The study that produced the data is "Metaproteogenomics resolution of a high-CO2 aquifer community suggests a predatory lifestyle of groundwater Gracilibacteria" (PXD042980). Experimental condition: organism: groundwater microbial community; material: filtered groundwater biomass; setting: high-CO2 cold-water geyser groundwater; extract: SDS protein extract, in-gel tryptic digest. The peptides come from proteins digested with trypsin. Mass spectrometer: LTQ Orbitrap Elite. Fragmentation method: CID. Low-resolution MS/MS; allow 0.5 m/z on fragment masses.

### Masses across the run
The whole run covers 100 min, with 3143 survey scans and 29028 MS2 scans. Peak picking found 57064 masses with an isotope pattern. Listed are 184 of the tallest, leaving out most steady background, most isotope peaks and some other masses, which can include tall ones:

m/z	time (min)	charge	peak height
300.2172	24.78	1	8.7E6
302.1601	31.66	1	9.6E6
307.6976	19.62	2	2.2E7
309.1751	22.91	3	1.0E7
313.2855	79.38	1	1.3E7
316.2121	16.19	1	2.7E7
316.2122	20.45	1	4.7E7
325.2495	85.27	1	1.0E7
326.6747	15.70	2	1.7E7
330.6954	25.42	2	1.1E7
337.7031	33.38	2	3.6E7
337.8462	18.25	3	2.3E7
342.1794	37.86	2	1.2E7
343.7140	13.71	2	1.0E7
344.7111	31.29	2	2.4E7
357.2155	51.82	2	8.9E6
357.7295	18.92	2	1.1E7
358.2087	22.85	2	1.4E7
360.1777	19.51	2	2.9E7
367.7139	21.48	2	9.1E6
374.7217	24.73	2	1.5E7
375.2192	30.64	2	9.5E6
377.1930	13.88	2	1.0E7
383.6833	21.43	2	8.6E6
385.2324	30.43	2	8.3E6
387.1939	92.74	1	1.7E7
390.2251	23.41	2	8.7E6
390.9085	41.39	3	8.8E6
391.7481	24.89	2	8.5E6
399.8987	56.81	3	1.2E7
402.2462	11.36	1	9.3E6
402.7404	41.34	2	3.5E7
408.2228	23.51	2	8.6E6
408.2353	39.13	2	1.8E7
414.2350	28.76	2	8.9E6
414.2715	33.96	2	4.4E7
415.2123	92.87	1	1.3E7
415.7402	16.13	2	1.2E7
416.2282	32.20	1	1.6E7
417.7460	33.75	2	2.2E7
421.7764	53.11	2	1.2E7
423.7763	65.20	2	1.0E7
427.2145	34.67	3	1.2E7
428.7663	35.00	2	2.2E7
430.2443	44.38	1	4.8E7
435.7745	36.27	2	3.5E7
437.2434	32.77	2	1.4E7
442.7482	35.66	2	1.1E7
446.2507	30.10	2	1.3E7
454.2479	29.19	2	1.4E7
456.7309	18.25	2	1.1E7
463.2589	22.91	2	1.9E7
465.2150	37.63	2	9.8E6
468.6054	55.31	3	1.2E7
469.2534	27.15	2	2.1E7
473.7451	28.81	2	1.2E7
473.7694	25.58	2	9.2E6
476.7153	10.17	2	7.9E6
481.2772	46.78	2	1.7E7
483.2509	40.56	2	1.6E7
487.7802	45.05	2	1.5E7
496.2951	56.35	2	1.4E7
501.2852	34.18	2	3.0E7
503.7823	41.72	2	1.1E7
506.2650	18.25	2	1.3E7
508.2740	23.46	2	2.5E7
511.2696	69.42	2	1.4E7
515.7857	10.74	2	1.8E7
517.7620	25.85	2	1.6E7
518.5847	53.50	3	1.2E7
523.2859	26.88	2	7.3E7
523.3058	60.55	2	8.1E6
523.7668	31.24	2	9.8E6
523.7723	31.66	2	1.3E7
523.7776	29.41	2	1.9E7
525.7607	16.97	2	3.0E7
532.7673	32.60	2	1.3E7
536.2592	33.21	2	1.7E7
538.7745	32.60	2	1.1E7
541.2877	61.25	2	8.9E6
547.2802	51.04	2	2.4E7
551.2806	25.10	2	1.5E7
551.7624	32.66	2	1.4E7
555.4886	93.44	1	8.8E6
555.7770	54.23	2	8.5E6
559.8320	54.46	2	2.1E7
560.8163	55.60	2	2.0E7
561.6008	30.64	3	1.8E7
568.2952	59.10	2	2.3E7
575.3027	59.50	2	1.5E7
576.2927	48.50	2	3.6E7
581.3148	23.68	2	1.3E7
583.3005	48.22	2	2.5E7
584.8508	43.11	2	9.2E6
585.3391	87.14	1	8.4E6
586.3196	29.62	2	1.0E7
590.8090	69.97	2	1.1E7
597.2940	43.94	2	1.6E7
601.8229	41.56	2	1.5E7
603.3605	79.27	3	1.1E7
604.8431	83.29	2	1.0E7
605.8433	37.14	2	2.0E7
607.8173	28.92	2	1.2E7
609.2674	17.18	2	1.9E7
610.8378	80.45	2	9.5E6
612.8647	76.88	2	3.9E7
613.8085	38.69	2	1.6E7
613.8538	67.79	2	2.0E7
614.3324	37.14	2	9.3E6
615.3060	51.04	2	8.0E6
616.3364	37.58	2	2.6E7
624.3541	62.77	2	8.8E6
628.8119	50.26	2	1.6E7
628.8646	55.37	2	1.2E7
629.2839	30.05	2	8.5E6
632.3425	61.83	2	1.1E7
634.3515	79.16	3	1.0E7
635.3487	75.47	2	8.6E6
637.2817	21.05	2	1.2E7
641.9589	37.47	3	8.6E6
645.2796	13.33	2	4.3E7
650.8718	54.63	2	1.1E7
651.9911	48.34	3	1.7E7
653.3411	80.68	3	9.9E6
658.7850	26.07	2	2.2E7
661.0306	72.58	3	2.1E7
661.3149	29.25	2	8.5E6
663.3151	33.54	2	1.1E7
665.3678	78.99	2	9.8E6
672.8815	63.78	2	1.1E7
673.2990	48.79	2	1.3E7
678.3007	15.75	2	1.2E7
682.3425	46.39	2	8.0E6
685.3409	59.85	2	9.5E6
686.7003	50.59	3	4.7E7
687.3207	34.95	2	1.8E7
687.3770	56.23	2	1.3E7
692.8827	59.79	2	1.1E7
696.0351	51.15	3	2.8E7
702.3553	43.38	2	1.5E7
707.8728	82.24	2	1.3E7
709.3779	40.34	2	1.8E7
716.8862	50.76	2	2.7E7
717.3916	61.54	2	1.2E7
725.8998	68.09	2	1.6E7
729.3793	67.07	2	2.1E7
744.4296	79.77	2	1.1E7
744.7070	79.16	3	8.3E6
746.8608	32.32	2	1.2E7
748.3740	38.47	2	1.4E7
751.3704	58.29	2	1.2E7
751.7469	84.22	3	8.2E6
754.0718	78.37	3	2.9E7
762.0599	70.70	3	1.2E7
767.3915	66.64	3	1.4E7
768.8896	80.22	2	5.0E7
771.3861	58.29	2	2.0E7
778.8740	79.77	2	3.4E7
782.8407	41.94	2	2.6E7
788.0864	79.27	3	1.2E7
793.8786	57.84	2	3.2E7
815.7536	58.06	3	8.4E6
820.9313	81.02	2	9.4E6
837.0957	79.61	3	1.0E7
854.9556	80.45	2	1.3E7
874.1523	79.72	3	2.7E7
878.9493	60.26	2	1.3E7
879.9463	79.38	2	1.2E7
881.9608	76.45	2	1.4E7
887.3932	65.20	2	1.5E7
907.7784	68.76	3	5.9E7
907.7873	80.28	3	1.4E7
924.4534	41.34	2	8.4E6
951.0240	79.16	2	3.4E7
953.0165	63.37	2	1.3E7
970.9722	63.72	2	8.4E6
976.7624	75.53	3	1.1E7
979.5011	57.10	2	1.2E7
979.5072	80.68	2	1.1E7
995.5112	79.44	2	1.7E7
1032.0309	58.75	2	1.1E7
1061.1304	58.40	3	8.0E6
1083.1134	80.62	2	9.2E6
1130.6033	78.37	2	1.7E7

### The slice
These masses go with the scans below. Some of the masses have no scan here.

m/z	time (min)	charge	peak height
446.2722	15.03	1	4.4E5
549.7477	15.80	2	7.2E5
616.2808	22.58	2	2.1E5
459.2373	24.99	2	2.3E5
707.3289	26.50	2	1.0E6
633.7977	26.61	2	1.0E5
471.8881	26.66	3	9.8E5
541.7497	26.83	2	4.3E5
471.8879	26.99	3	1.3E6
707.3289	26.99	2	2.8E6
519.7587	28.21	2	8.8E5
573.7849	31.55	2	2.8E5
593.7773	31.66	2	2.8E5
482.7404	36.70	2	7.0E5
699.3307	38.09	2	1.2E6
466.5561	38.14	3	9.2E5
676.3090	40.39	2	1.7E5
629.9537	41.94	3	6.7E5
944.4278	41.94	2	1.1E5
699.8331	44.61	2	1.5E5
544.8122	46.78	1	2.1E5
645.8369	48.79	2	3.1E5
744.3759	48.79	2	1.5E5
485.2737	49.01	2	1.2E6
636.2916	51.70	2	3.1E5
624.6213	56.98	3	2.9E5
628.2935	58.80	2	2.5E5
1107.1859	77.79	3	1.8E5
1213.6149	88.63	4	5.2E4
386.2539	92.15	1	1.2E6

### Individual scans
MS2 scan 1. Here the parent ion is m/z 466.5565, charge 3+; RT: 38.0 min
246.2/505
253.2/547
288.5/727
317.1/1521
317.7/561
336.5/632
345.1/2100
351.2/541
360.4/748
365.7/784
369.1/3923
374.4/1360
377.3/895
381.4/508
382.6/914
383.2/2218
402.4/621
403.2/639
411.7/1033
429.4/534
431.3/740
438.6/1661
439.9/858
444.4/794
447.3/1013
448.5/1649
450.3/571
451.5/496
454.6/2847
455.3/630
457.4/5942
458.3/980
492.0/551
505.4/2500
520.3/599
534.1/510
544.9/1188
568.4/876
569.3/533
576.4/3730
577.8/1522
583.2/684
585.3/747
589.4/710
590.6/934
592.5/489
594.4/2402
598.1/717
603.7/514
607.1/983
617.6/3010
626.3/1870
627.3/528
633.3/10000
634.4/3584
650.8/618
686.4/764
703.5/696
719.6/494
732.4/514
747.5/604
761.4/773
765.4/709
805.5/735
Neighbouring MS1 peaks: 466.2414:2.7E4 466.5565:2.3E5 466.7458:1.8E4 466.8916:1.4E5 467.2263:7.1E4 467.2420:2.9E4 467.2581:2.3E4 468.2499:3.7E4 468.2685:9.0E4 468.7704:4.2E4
Fragment ions: 246.2 = y2 +VK; 377.3 = y3 +M; 505.4 = y4 +Q; 576.4 = y5 +A; 633.3 = y6 +G; 317.1 = y6^2; 439.9 = y8^2 +NM; 577.8 = y10^2 +FE; 520.3 = b4; 765.4 = b6 +NM; 411.7 = b7^2 +G; 447.3 = b8^2 +A; 626.3 = b11^2 +QMV; 374.4 = b6-H2O^2 or y7-NH3^2
Best hit: DKFENMGAQMVK
Estimated probability: 0.99

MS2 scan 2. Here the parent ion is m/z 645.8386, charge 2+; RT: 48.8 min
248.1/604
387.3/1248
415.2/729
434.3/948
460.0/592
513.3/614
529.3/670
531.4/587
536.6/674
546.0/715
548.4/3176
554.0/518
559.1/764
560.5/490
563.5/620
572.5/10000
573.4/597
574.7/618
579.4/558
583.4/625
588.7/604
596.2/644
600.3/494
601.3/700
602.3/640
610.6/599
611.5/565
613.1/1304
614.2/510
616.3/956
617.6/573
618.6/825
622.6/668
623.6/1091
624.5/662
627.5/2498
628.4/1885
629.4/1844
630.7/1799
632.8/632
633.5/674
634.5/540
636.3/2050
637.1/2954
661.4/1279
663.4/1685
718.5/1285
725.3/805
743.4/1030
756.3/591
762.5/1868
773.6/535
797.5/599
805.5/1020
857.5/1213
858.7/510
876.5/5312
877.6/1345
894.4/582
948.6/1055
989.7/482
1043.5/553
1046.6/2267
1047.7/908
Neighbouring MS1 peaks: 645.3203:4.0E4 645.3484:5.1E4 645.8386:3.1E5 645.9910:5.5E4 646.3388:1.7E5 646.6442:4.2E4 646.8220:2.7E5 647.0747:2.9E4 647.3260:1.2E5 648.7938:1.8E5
Fragment ions: 248.1 = y2 +TK; 434.3 = y4 +SV; 663.4 = y6 +ND; 762.5 = y7 +V; 876.5 = y8 +N; 989.7 = y9 +I; 1046.6 = y10 +G; 572.5 = y11^2 +P; 415.2 = b4; 529.3 = b5 +N; 628.4 = b6 +V; 857.5 = b8 +ND; 1043.5 = b10 +SV; 531.4 = y5-H2O; 725.3 = b7-NH3; 387.3 = a4; 637.1 = p-H2O^2; 877.6 = y8 13C; 1047.7 = y10 13C
Best hit: FPGINVNDSVTK
Estimated probability: 0.98

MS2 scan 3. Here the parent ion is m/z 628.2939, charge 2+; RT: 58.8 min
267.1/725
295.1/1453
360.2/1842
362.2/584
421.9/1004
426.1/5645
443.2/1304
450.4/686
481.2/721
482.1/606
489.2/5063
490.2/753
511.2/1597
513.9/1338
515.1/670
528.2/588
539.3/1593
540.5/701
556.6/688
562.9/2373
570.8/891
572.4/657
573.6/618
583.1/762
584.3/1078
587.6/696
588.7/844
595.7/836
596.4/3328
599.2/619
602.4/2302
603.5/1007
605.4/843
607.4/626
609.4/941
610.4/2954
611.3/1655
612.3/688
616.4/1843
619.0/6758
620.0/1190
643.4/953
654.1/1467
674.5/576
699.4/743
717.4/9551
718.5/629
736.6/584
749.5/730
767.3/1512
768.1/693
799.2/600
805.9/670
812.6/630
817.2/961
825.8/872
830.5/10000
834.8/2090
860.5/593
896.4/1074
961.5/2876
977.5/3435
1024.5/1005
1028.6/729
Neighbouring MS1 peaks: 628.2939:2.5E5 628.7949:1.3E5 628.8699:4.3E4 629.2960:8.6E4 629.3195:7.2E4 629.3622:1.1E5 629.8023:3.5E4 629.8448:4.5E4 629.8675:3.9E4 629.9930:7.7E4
Fragment ions: 360.2 = y3 +QGR; 489.2 = y4 +E; 602.4 = y5 +L; 717.4 = y6 +D; 830.5 = y7 +I; 961.5 = y8 +M; 481.2 = y8^2; 295.1 = b2 +M(+15.99)F; 426.1 = b3 +M; 539.3 = b4 +I; 654.1 = b5 +D; 767.3 = b6 +L; 896.4 = b7 +E; 1024.5 = b8 +Q; 584.3 = y5-H2O; 699.4 = y6-H2O; 812.6 = y7-H2O; 749.5 = b6-H2O; 267.1 = a2; 511.2 = a4; 619.0 = p-H2O^2; 490.2 = y4 13C; 540.5 = b4 13C; 603.5 = y5 13C; 718.5 = y6 13C; 768.1 = b6 13C
Best hit: M(+15.99)FMIDLEQGR
Estimated probability: 0.90
Lower-ranked matches: MFM(+15.99)IDLEQGR (0.10)

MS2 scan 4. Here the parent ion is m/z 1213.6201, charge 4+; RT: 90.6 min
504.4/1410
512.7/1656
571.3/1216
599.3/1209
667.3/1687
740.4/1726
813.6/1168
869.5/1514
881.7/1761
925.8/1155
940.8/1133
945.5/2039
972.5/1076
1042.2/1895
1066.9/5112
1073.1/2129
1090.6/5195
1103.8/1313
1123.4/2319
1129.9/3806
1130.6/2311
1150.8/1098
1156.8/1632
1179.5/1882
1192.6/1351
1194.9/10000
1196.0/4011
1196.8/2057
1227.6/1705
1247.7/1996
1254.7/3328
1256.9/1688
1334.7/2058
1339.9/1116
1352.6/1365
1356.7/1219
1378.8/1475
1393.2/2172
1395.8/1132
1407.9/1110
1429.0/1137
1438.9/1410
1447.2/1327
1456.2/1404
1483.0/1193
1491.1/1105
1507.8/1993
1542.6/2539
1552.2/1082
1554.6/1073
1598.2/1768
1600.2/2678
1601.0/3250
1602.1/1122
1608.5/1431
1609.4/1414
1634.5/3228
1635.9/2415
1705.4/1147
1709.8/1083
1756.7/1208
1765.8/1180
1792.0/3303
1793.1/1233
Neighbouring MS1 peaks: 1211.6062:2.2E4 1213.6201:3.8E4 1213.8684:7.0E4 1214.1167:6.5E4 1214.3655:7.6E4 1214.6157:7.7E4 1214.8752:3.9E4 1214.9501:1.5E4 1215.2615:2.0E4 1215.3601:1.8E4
Fragment ions: none made
Best hit: not identified

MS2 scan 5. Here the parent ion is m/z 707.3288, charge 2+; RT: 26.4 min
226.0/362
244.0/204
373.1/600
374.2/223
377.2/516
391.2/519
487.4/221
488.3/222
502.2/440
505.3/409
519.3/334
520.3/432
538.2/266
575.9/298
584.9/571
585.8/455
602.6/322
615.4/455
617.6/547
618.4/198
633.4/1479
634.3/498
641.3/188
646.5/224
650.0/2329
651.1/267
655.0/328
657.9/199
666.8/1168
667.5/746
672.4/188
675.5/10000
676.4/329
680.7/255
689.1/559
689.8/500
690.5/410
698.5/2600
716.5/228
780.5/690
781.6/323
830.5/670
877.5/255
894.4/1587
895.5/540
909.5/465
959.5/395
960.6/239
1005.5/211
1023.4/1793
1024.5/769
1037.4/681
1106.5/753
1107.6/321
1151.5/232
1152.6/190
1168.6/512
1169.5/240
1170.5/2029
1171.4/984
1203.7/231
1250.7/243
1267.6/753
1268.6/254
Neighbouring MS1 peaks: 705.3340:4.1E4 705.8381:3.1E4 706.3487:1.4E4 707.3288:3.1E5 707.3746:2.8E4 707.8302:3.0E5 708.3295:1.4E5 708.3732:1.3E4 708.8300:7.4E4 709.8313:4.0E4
Against scan 1, this peptide measures about 16.00 Da heavier. Recurring here: that scan's b4, y3, y4 and y6.
Fragment ions: 377.2 = y3 +MVK; 505.3 = y4 +Q; 633.4 = y6 +GA; 780.5 = y7 +M(+15.99); 894.4 = y8 +N; 1023.4 = y9 +E; 1170.5 = y10 +F; 650.0 = y11^2 +K; 391.2 = b3 +DKF; 520.3 = b4 +E; 909.5 = b8; 1037.4 = b9 +Q; 1168.6 = b10 +M; 1267.6 = b11 +V; 487.4 = y4-H2O; 488.3 = y4-NH3; 615.4 = y6-H2O; 877.5 = y8-NH3; 1005.5 = y9-H2O; 226.0 = b2-H2O; 373.1 = b3-H2O; 502.2 = b4-H2O; 1151.5 = b10-NH3; 698.5 = p-H2O^2; 781.6 = y7 13C; 895.5 = y8 13C; 1024.5 = y9 13C; 1169.5 = b10 13C; 1171.4 = y10 13C; 1268.6 = b11 13C
Best hit: DKFENM(+15.99)GAQMVK
Estimated probability: 0.99

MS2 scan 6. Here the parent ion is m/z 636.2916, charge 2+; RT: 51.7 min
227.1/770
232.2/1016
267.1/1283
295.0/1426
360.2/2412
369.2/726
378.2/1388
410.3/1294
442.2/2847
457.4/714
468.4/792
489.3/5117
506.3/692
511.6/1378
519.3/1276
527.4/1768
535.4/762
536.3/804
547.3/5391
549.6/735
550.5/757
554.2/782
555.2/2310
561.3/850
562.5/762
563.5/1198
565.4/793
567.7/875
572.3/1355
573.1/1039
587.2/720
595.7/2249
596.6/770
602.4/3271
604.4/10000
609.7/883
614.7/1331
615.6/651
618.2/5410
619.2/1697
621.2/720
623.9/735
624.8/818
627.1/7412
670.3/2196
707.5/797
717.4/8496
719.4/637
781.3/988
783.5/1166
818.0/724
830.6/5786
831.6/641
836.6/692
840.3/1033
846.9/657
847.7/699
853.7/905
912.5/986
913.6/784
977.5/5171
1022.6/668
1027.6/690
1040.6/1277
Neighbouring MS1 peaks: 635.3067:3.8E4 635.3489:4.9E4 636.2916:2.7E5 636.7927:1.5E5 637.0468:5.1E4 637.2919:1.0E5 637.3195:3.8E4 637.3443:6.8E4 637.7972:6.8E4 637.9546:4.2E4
Relative to scan 3, this peptide measures about 16.00 Da heavier. Shared peaks include scan 3's b2, y3, y4, y5, y6 and y7. Shifted by that mass: that scan's b3 to 442.2, b4 to 555.2, b5 to 670.3, b6 to 783.5, b7 to 912.5.
Fragment ions: 232.2 = y2 +GR; 360.2 = y3 +Q; 489.3 = y4 +E; 602.4 = y5 +L; 717.4 = y6 +D; 830.6 = y7 +I; 977.5 = y8 +M(+15.99); 295.0 = b2 +M(+15.99)F; 442.2 = b3 +M(+15.99); 555.2 = b4 +I; 670.3 = b5 +D; 783.5 = b6 +L; 912.5 = b7 +E; 1040.6 = b8 +Q; 267.1 = a2; 627.1 = p-H2O^2; 831.6 = y7 13C
Best hit: M(+15.99)FM(+15.99)IDLEQGR
Estimated probability: 0.99

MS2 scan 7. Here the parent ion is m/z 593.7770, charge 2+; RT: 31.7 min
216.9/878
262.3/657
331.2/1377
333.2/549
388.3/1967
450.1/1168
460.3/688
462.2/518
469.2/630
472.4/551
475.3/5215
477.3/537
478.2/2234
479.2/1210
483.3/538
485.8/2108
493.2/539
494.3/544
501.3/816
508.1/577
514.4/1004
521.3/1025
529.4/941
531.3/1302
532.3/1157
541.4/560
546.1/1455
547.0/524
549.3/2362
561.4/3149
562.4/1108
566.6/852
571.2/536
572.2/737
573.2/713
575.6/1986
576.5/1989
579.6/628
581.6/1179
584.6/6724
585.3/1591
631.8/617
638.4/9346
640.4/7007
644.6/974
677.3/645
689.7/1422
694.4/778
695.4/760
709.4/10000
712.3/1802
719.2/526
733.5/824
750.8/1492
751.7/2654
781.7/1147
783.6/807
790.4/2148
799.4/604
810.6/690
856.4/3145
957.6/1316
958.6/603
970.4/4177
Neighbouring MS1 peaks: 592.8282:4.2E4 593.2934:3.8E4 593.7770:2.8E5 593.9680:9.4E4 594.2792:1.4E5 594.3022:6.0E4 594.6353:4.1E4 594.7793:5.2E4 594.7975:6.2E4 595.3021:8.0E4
Fragment ions: 388.3 = y4; 475.3 = y5 +S; 638.4 = y6 +Y; 709.4 = y7 +A; 970.4 = y9 +NF; 485.8 = y9^2; 478.2 = b4; 549.3 = b5 +A; 712.3 = b6 +Y; 799.4 = b7 +S; 460.3 = b4-H2O; 531.3 = b5-H2O; 694.4 = b6-H2O; 450.1 = a4; 331.2 = b3 or y3; 856.4 = y8 or b8; 584.6 = p-H2O^2
Best hit: SENFAYSGGVR
Estimated probability: 0.99

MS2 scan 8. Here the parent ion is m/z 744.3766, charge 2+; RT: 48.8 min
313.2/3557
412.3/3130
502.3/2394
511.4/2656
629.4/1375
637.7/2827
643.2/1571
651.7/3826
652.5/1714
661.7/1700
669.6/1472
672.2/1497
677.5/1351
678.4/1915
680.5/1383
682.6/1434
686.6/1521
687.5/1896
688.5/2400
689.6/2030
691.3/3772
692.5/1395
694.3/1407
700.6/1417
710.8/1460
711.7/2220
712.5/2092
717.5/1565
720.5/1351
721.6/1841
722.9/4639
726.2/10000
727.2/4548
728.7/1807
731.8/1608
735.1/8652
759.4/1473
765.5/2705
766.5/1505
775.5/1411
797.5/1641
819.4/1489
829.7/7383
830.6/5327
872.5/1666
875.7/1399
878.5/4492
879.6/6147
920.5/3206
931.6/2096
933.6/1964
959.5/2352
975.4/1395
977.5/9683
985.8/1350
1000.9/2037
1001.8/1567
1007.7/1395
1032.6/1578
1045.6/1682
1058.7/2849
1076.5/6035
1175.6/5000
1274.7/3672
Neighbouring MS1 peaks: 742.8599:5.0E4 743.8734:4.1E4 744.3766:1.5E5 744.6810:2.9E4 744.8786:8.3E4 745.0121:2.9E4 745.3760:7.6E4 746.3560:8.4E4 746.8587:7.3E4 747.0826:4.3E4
Fragment ions: 691.3 = y6; 819.4 = y7 +Q; 920.5 = y8 +T; 977.5 = y9 +G; 1076.5 = y10 +V; 1175.6 = y11 +V; 1274.7 = y12 +V; 687.5 = y13^2 +V; 313.2 = b3 +NVV; 412.3 = b4 +V; 511.4 = b5 +V; 669.6 = b7 +GT; 797.5 = b8 +Q; 735.1 = p-H2O^2
Best hit: NVVVVGTQWGDEGK
Estimated probability: 0.99

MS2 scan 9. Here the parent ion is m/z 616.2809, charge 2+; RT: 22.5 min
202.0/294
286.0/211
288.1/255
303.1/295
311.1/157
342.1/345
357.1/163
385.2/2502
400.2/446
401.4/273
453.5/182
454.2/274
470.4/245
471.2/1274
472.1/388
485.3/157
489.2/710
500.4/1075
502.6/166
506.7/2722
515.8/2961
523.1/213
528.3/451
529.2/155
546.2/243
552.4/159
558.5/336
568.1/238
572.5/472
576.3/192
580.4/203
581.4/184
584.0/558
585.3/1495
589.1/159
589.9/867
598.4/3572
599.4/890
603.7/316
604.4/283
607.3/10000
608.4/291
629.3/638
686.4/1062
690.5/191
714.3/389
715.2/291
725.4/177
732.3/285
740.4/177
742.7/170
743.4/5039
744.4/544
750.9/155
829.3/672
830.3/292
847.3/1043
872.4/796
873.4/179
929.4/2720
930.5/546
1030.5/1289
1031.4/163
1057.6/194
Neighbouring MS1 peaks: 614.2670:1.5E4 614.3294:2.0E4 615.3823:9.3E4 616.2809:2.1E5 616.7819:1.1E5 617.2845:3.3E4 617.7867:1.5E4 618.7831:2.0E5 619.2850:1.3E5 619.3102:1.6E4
Fragment ions: 288.1 = y2 +LR; 385.2 = y3 +P; 500.4 = y4 +D; 629.3 = y5 +E; 686.4 = y6 +G; 743.4 = y7 +G; 872.4 = y8 +E; 929.4 = y9 +G; 1030.5 = y10 +T; 515.8 = y10^2; 202.0 = b2 +SN; 303.1 = b3 +T; 489.2 = b5 +GE; 546.2 = b6 +G; 732.3 = b8 +GE; 847.3 = b9 +D; 506.7 = y10-H2O^2; 286.0 = b3-NH3; 342.1 = b4-H2O; 471.2 = b5-H2O; 528.3 = b6-H2O; 585.3 = b7-H2O; 714.3 = b8-H2O; 829.3 = b9-H2O; 607.3 = p-H2O^2; 744.4 = y7 13C; 873.4 = y8 13C; 930.5 = y9 13C; 1031.4 = y10 13C
Best hit: SNTGEGGEDPLR
Estimated probability: 0.99

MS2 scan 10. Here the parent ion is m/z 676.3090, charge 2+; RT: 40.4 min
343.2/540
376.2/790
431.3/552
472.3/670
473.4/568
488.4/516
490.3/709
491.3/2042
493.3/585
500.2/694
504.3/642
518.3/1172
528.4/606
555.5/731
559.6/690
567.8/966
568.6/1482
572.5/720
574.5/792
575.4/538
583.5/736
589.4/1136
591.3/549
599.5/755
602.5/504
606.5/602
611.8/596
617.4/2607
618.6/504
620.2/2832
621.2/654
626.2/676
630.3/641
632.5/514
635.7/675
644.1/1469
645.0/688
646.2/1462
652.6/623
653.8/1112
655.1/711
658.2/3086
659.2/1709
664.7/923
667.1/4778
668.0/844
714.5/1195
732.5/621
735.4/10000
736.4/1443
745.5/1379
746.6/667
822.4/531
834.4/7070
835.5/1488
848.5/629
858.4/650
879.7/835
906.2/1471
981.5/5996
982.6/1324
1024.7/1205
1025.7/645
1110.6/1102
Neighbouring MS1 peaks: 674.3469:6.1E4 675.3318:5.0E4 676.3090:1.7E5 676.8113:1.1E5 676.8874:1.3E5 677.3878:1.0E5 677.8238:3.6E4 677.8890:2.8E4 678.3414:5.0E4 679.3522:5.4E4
Fragment ions: 376.2 = y3 +NSR; 491.3 = y4 +D; 735.4 = y6 +DE; 834.4 = y7 +V; 981.5 = y8 +F; 1110.6 = y9 +E; 591.3 = y10^2 +A; 518.3 = b5; 617.4 = b6 +V; 732.5 = b7 +D; 500.2 = b5-H2O; 343.2 = a4; 490.3 = a5; 589.4 = a6; 620.2 = y5 or y11^2; 667.1 = p-H2O^2; 618.6 = b6 13C; 736.4 = y6 13C; 835.5 = y7 13C; 982.6 = y8 13C
Best hit: LGAEFVDEDNSR
Estimated probability: 0.99

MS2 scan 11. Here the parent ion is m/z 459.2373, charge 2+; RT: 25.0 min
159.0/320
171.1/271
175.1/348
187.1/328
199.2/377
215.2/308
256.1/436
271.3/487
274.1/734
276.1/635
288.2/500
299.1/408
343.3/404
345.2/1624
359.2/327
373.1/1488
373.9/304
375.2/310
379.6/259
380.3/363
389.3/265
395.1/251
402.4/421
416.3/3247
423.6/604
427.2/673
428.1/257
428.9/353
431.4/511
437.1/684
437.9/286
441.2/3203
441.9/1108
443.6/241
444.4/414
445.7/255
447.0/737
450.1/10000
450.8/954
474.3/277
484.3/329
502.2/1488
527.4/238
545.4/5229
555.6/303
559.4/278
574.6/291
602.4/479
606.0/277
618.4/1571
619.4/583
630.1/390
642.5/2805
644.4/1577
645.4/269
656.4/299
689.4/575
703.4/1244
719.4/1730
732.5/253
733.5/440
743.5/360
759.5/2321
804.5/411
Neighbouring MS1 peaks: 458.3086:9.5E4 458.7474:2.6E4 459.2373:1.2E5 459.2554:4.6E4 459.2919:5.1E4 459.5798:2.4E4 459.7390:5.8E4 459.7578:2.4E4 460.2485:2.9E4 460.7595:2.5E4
Fragment ions: 175.1 = y1 +R; 288.2 = y2 +L; 359.2 = y3 +A; 416.3 = y4 +G; 545.4 = y5 +E; 644.4 = y6 +V; 759.5 = y7 +D; 159.0 = b2 +AS; 274.1 = b3 +D; 373.1 = b4 +V; 502.2 = b5 +E; 743.5 = b8 +GAL; 256.1 = b3-H2O; 484.3 = b5-H2O; 345.2 = a4; 450.1 = p-H2O^2; 373.9 = b4 13C; 645.4 = y6 13C
Best hit: ASDVEGALR
Estimated probability: 0.99

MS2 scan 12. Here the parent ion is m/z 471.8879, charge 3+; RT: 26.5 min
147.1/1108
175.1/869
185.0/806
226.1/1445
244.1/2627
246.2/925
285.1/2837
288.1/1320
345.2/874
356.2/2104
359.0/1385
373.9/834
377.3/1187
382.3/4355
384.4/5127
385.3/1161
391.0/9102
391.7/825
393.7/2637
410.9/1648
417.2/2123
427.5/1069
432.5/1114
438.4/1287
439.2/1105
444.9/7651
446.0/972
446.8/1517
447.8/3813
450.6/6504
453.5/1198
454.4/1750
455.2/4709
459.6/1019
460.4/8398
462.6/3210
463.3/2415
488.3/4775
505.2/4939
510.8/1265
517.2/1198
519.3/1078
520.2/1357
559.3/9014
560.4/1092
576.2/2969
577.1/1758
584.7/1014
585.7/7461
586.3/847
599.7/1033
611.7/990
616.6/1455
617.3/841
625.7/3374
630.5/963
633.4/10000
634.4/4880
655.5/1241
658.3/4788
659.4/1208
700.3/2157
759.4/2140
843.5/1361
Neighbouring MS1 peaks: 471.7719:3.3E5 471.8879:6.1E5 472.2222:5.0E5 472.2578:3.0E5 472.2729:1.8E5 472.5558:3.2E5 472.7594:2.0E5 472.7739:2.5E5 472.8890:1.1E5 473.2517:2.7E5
The same neutral mass as scan 5, in a different charge state and at about the same time. Recurring here: scan 5's b4, y3, y4 and y6.
Fragment ions: 147.1 = y1 +K; 246.2 = y2 +V; 377.3 = y3 +M; 505.2 = y4 +Q; 576.2 = y5 +A; 633.4 = y6 +G; 447.8 = y8^2 +NM(+15.99); 585.7 = y10^2 +FE; 244.1 = b2 +DK; 520.2 = b4 +FE; 455.2 = b8^2; 519.3 = b9^2 +Q; 584.7 = b10^2 +M; 226.1 = b2-H2O; 391.0 = y7^2 or b6^2
Best hit: DKFENM(+15.99)GAQMVK
Estimated probability: 0.99

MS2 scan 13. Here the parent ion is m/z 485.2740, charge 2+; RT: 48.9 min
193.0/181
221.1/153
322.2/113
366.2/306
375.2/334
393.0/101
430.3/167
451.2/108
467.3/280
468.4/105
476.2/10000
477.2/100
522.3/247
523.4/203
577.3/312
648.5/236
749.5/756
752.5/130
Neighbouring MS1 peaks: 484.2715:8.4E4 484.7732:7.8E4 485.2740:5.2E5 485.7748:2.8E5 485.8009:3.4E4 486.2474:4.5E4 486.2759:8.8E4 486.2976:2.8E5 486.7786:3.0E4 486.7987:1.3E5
Fragment ions: 577.3 = y5; 648.5 = y6 +A; 749.5 = y7 +T; 366.2 = y7-H2O^2; 522.3 = b5-H2O; 476.2 = p-H2O^2
Best hit: GYTAFVLAK
Estimated probability: 0.99

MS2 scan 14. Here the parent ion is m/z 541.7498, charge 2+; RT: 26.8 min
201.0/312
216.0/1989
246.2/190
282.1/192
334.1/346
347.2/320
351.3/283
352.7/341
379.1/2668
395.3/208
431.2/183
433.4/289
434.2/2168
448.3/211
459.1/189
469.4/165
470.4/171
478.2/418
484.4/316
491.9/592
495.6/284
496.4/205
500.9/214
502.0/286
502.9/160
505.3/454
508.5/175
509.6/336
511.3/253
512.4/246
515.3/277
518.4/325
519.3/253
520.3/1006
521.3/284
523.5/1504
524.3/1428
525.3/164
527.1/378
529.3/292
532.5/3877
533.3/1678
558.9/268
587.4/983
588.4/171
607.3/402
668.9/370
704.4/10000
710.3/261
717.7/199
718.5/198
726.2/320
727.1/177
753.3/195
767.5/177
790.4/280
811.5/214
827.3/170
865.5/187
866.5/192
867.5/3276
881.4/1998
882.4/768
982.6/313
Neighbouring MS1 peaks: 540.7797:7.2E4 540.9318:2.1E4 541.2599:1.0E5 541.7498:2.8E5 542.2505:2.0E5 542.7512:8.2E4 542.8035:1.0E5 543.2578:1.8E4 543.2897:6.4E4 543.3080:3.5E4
Fragment ions: 347.2 = y3 +TAR; 478.2 = y4 +M; 607.3 = y5 +E; 704.4 = y6 +P; 352.7 = y6^2; 867.5 = y7 +Y; 434.2 = y7^2; 216.0 = b2 +TN; 379.1 = b3 +Y; 587.4 = b5-H2O; 351.3 = a3; 532.5 = p-H2O^2
Best hit: TNYPEMTAR
Estimated probability: 0.99

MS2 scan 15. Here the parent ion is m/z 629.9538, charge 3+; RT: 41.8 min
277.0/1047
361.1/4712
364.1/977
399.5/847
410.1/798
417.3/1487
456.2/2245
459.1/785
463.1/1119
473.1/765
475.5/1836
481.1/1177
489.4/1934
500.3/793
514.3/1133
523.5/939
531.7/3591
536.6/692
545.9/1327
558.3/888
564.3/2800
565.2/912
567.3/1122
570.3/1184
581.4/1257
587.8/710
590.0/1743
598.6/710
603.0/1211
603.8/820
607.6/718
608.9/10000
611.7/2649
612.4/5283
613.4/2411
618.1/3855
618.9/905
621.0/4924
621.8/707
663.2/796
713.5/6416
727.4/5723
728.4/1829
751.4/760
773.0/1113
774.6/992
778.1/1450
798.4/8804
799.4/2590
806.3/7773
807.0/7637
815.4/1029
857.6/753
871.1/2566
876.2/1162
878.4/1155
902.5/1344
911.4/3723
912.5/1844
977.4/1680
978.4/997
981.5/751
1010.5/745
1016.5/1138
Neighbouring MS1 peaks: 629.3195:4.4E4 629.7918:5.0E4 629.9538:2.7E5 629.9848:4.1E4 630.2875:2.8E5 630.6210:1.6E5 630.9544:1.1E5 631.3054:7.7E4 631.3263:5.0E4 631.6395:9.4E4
Fragment ions: 417.3 = y3 +IER; 564.3 = y4 +M(+15.99); 727.4 = y5 +Y; 798.4 = y6 +A; 911.4 = y7 +I; 456.2 = y7^2; 1010.5 = y8 +V; 778.1 = y13^2; 806.3 = y14^2 +G; 871.1 = y15^2 +E; 277.0 = b2 +M(+15.99)E; 878.4 = b8; 977.4 = b9 +V; 489.4 = b9^2; 545.9 = b10^2 +I; 581.4 = b11^2 +A; 857.6 = b15^2; 536.6 = b10-H2O^2; 565.2 = y4 13C; 728.4 = y5 13C; 799.4 = y6 13C; 912.5 = y7 13C; 978.4 = b9 13C
Best hit: M(+15.99)EGGTDDRVIAYM(+15.99)IER
Estimated probability: 0.90

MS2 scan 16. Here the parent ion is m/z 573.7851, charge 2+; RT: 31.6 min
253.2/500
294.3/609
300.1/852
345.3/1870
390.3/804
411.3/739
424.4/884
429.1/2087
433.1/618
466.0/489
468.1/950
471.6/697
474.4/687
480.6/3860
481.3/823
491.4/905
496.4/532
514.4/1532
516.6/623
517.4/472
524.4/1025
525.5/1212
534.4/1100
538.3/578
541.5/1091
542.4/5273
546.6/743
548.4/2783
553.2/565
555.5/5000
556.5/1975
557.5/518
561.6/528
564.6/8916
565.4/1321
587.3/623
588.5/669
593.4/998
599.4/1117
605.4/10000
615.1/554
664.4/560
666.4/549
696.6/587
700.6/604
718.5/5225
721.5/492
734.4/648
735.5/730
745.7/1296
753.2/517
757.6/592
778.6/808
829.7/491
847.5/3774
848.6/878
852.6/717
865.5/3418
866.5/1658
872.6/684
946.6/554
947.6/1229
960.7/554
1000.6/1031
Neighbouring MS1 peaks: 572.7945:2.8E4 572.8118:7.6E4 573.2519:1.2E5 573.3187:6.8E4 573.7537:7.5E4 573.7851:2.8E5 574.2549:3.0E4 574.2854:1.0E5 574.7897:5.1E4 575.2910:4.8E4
Fragment ions: 390.3 = y3 +DQK; 491.4 = y4 +T; 548.4 = y5 +G; 605.4 = y6 +G; 718.5 = y7 +I; 847.5 = y8 +E; 424.4 = y8^2; 960.7 = y9 +L; 480.6 = y9^2; 300.1 = b3 +ADL; 429.1 = b4 +E; 542.4 = b5 +I; 599.4 = b6 +G; 757.6 = b8 +GT; 872.6 = b9 +D; 1000.6 = b10 +Q; 411.3 = b4-H2O; 524.4 = b5-H2O; 514.4 = a5; 564.6 = p-H2O^2; 848.6 = y8 13C
Best hit: ADLEIGGTDQK
Estimated probability: 0.35
Lower-ranked matches: ADLELGGTDQK (0.30); ADIELGGTDQK (0.30)

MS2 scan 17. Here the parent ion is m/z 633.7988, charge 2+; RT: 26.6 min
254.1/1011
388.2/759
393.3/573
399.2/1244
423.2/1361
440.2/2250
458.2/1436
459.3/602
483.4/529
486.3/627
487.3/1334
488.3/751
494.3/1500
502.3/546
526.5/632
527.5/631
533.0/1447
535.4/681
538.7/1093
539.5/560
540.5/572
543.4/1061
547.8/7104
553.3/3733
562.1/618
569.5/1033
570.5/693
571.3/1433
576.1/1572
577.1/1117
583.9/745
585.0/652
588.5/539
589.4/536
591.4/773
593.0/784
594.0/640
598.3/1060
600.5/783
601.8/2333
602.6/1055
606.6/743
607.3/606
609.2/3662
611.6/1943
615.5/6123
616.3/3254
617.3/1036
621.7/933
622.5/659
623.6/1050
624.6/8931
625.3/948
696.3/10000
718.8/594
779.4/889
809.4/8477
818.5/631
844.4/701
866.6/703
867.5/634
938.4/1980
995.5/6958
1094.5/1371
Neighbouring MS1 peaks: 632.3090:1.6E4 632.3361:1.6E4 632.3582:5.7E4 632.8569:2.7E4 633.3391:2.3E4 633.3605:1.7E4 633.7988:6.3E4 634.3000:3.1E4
Fragment ions: 423.2 = y3 +M(+15.99)EK; 494.3 = y4 +A; 609.2 = y5 +D; 696.3 = y6 +S; 809.4 = y7 +I; 938.4 = y8 +E; 995.5 = y9 +G; 1094.5 = y10 +V; 547.8 = y10^2; 598.3 = y11^2 +T; 458.2 = b5; 571.3 = b6 +I; 844.4 = b9 +SDA; 591.4 = y5-H2O; 254.1 = b3-H2O; 440.2 = b5-H2O; 553.3 = b6-H2O; 624.6 = p-H2O^2; 459.3 = b5 13C
Best hit: ATVGEISDAM(+15.99)EK
Estimated probability: 0.99

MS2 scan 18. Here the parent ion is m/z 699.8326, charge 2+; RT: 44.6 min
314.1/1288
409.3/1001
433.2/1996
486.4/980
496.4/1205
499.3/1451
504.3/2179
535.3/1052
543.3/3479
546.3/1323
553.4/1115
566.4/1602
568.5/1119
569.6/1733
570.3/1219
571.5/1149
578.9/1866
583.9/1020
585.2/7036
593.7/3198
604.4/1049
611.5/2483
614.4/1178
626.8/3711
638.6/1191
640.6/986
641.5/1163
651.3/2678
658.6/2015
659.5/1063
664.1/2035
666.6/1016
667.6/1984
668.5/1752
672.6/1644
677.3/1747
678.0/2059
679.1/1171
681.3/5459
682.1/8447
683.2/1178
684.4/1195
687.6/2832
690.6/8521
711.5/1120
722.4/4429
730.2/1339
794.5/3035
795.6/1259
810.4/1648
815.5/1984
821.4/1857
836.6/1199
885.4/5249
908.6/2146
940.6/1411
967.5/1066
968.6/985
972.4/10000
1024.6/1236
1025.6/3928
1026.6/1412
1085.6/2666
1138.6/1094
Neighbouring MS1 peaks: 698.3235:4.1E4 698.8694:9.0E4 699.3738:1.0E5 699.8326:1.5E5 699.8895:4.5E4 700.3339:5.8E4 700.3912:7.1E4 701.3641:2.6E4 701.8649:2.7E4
Fragment ions: 433.2 = y5; 504.3 = y6 +A; 651.3 = y7 +M(+15.99); 722.4 = y8 +A; 885.4 = y9 +Y; 972.4 = y10 +S; 1085.6 = y11 +L; 543.3 = y11^2; 578.9 = y12^2 +A; 314.1 = b3 +ELA; 677.3 = b6 +LSY; 1138.6 = b11; 409.3 = b4-H2O; 496.4 = b5-H2O; 690.6 = p-H2O^2
Best hit: ELALSYAM(+15.99)AN(+0.98)GGGK
Estimated probability: 0.95

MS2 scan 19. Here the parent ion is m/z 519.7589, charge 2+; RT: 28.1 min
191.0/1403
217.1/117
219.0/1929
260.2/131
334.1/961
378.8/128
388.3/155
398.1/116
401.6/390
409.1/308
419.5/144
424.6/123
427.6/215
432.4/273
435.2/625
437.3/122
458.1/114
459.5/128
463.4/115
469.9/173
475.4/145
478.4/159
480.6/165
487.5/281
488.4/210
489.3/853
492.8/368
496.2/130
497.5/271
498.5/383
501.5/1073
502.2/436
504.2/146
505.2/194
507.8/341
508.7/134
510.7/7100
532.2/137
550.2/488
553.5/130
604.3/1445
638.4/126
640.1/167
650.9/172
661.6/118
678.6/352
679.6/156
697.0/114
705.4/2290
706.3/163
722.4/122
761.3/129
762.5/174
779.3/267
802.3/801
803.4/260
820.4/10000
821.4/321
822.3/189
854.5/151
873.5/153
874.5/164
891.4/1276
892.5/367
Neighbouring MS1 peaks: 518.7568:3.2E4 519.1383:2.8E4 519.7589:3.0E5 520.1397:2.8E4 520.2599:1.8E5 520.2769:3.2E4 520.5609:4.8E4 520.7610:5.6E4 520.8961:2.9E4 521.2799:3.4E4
Fragment ions: 489.3 = y4; 604.3 = y5 +D; 705.4 = y6 +T; 820.4 = y7 +D; 891.4 = y8 +A; 219.0 = b2 +FA; 334.1 = b3 +D; 435.2 = b4 +T; 550.2 = b5 +D; 779.3 = b7 +TQ; 802.3 = y7-H2O; 191.0 = a2; 510.7 = p-H2O^2; 706.3 = y6 13C; 821.4 = y7 13C
Best hit: FADTDTQIK
Estimated probability: 0.98

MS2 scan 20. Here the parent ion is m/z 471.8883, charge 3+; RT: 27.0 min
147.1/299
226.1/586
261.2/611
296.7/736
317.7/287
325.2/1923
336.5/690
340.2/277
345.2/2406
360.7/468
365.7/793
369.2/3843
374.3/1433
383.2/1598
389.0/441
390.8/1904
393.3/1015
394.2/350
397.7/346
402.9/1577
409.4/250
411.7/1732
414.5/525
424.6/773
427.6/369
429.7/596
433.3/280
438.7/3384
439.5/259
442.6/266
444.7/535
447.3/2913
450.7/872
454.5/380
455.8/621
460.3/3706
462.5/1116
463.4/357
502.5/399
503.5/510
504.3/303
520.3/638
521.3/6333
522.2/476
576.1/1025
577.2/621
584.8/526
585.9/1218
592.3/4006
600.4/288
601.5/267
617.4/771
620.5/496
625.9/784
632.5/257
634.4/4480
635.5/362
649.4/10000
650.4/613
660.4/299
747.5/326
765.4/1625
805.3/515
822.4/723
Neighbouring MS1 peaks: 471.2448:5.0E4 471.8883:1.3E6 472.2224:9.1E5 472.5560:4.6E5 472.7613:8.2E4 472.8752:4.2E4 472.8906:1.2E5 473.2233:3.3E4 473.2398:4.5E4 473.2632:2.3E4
The same precursor as scan 12. A modification may sit on another residue here, which would move the fragments between the two sites. Recurring here: scan 12's b4, b10^2, y1 and y10^2.
Fragment ions: 147.1 = y1 +K; 393.3 = y3 +M(+15.99)V; 521.3 = y4 +Q; 592.3 = y5 +A; 649.4 = y6 +G; 325.2 = y6^2; 390.8 = y7^2 +M; 585.9 = y10^2 +FEN; 520.3 = b4; 765.4 = b6 +NM; 383.2 = b6^2; 822.4 = b7 +G; 411.7 = b7^2; 447.3 = b8^2 +A; 584.8 = b10^2 +QM(+15.99); 226.1 = b2-H2O; 374.3 = b6-H2O^2; 402.9 = b7-H2O^2; 634.4 = b5 or b11^2; 394.2 = y3 13C; 522.2 = y4 13C; 650.4 = y6 13C
Best hit: DKFENMGAQM(+15.99)VK
Estimated probability: 0.99

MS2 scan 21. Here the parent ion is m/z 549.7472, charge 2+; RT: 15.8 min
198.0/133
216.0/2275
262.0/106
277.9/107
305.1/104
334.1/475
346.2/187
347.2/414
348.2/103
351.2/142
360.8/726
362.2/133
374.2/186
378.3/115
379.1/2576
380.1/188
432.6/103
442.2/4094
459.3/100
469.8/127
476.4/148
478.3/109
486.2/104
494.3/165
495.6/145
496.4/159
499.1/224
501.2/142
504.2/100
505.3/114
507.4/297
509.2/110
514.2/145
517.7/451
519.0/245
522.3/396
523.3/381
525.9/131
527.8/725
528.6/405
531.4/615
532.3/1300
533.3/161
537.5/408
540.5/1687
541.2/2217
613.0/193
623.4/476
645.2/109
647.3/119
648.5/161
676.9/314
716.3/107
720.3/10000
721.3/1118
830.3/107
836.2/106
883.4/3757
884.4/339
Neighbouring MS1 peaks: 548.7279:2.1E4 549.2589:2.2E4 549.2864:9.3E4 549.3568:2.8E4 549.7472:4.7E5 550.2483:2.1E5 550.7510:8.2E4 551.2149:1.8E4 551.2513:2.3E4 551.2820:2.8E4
Compared with scan 14, the neutral mass is about 15.99 Da heavier. The peaks in common include that scan's b2, b3 and y3. Shifted by that mass, divided by the ion's charge: that scan's y5 to 623.4, y6 to 720.3, y6^2 to 360.8, y7 to 883.4, y7^2 to 442.2.
Fragment ions: 347.2 = y3 +TAR; 623.4 = y5 +EM(+15.99); 720.3 = y6 +P; 360.8 = y6^2; 883.4 = y7 +Y; 442.2 = y7^2; 216.0 = b2 +TN; 379.1 = b3 +Y; 540.5 = p-H2O^2; 380.1 = b3 13C; 721.3 = y6 13C; 884.4 = y7 13C
Best hit: TNYPEM(+15.99)TAR
Estimated probability: 0.99

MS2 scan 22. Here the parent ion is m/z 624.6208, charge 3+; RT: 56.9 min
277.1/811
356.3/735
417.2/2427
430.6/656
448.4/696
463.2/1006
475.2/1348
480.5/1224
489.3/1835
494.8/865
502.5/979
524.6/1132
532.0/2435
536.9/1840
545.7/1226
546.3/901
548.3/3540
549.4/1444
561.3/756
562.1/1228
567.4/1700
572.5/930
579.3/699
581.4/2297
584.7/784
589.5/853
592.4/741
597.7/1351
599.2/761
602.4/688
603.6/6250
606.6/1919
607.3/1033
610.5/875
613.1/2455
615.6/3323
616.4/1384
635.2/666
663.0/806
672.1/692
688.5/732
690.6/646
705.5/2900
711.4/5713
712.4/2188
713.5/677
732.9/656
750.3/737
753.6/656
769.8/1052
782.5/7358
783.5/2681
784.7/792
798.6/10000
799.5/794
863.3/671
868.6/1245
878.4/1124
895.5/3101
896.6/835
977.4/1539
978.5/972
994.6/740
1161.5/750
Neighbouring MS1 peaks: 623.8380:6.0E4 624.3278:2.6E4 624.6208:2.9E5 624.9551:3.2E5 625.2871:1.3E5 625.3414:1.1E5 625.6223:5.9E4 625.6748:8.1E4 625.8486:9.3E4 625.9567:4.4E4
Compared with scan 15, this peptide measures about 16.00 Da lighter. Recurring here: scan 15's b2, b9, b10^2, b11^2 and y3. Moved by the same mass, divided by the ion's charge: that scan's y4 to 548.3, y5 to 711.4, y6 to 782.5, y7 to 895.5, y7^2 to 448.4.
Fragment ions: 417.2 = y3 +IER; 548.3 = y4 +M; 711.4 = y5 +Y; 356.3 = y5^2; 782.5 = y6 +A; 895.5 = y7 +I; 448.4 = y7^2; 994.6 = y8 +V; 494.8 = y12^3; 769.8 = y13^2 +G; 798.6 = y14^2 +G; 277.1 = b2 +M(+15.99)E; 977.4 = b9; 545.7 = b10^2 +I; 1161.5 = b11 +A; 581.4 = b11^2; 663.0 = b12^2 +Y; 536.9 = b10-H2O^2; 572.5 = b11-H2O^2; 579.3 = a6; 878.4 = b8 or y7-NH3; 549.4 = y4 13C; 712.4 = y5 13C; 783.5 = y6 13C; 896.6 = y7 13C; 978.5 = b9 13C
Best hit: M(+15.99)EGGTDDRVIAYMIER
Estimated probability: 0.90

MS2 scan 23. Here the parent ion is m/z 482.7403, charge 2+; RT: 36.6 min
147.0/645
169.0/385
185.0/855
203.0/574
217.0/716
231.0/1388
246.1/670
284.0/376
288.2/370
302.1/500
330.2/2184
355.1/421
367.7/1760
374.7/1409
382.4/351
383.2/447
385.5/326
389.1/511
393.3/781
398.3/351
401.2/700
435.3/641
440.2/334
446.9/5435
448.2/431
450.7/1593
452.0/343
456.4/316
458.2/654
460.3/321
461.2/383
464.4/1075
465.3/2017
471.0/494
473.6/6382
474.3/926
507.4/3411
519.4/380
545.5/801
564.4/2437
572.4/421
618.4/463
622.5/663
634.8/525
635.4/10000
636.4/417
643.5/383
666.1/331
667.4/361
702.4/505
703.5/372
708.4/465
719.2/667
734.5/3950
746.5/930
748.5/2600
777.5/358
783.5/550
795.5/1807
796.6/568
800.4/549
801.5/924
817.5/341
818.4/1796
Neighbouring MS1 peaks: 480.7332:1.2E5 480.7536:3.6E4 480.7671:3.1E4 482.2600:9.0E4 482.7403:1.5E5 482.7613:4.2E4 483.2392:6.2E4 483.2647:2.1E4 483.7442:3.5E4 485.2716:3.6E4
Fragment ions: 246.1 = y2 +VK; 393.3 = y3 +F; 507.4 = y4 +N; 635.4 = y5 +Q; 734.5 = y6 +V; 367.7 = y6^2; 231.0 = b2 +DD; 330.2 = b3 +V; 458.2 = b4 +Q; 572.4 = b5 +N; 818.4 = b7 +FV; 618.4 = y5-NH3; 440.2 = b4-H2O; 702.4 = b6-NH3; 800.4 = b7-H2O; 473.6 = p-H2O^2; 636.4 = y5 13C
Best hit: DDVQNFVK
Estimated probability: 0.90

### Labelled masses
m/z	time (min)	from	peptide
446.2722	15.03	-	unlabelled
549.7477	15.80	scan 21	TNYPEM(+15.99)TAR
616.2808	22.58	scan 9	SNTGEGGEDPLR
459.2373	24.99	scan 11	ASDVEGALR
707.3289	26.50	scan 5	DKFENM(+15.99)GAQMVK
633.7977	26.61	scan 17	ATVGEISDAM(+15.99)EK
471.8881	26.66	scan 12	DKFENM(+15.99)GAQMVK
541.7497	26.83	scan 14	TNYPEMTAR
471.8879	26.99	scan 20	DKFENMGAQM(+15.99)VK
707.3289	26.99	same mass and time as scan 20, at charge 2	DKFENMGAQM(+15.99)VK
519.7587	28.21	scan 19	FADTDTQIK
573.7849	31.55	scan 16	ADLEIGGTDQK (I or L uncertain)
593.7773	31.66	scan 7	SENFAYSGGVR
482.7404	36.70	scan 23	DDVQNFVK
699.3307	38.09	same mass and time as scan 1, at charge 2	DKFENMGAQMVK
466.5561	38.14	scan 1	DKFENMGAQMVK
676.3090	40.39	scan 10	LGAEFVDEDNSR
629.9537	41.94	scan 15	M(+15.99)EGGTDDRVIAYM(+15.99)IER
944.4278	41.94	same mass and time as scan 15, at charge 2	M(+15.99)EGGTDDRVIAYM(+15.99)IER
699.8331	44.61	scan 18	ELALSYAM(+15.99)AN(+0.98)GGGK
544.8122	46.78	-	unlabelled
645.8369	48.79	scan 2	FPGINVNDSVTK
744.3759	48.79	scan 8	NVVVVGTQWGDEGK
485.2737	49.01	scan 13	GYTAFVLAK
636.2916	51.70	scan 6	M(+15.99)FM(+15.99)IDLEQGR
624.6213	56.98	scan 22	M(+15.99)EGGTDDRVIAYMIER
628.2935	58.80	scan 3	M(+15.99)FMIDLEQGR (site uncertain)
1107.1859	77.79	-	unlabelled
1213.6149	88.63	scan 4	unlabelled
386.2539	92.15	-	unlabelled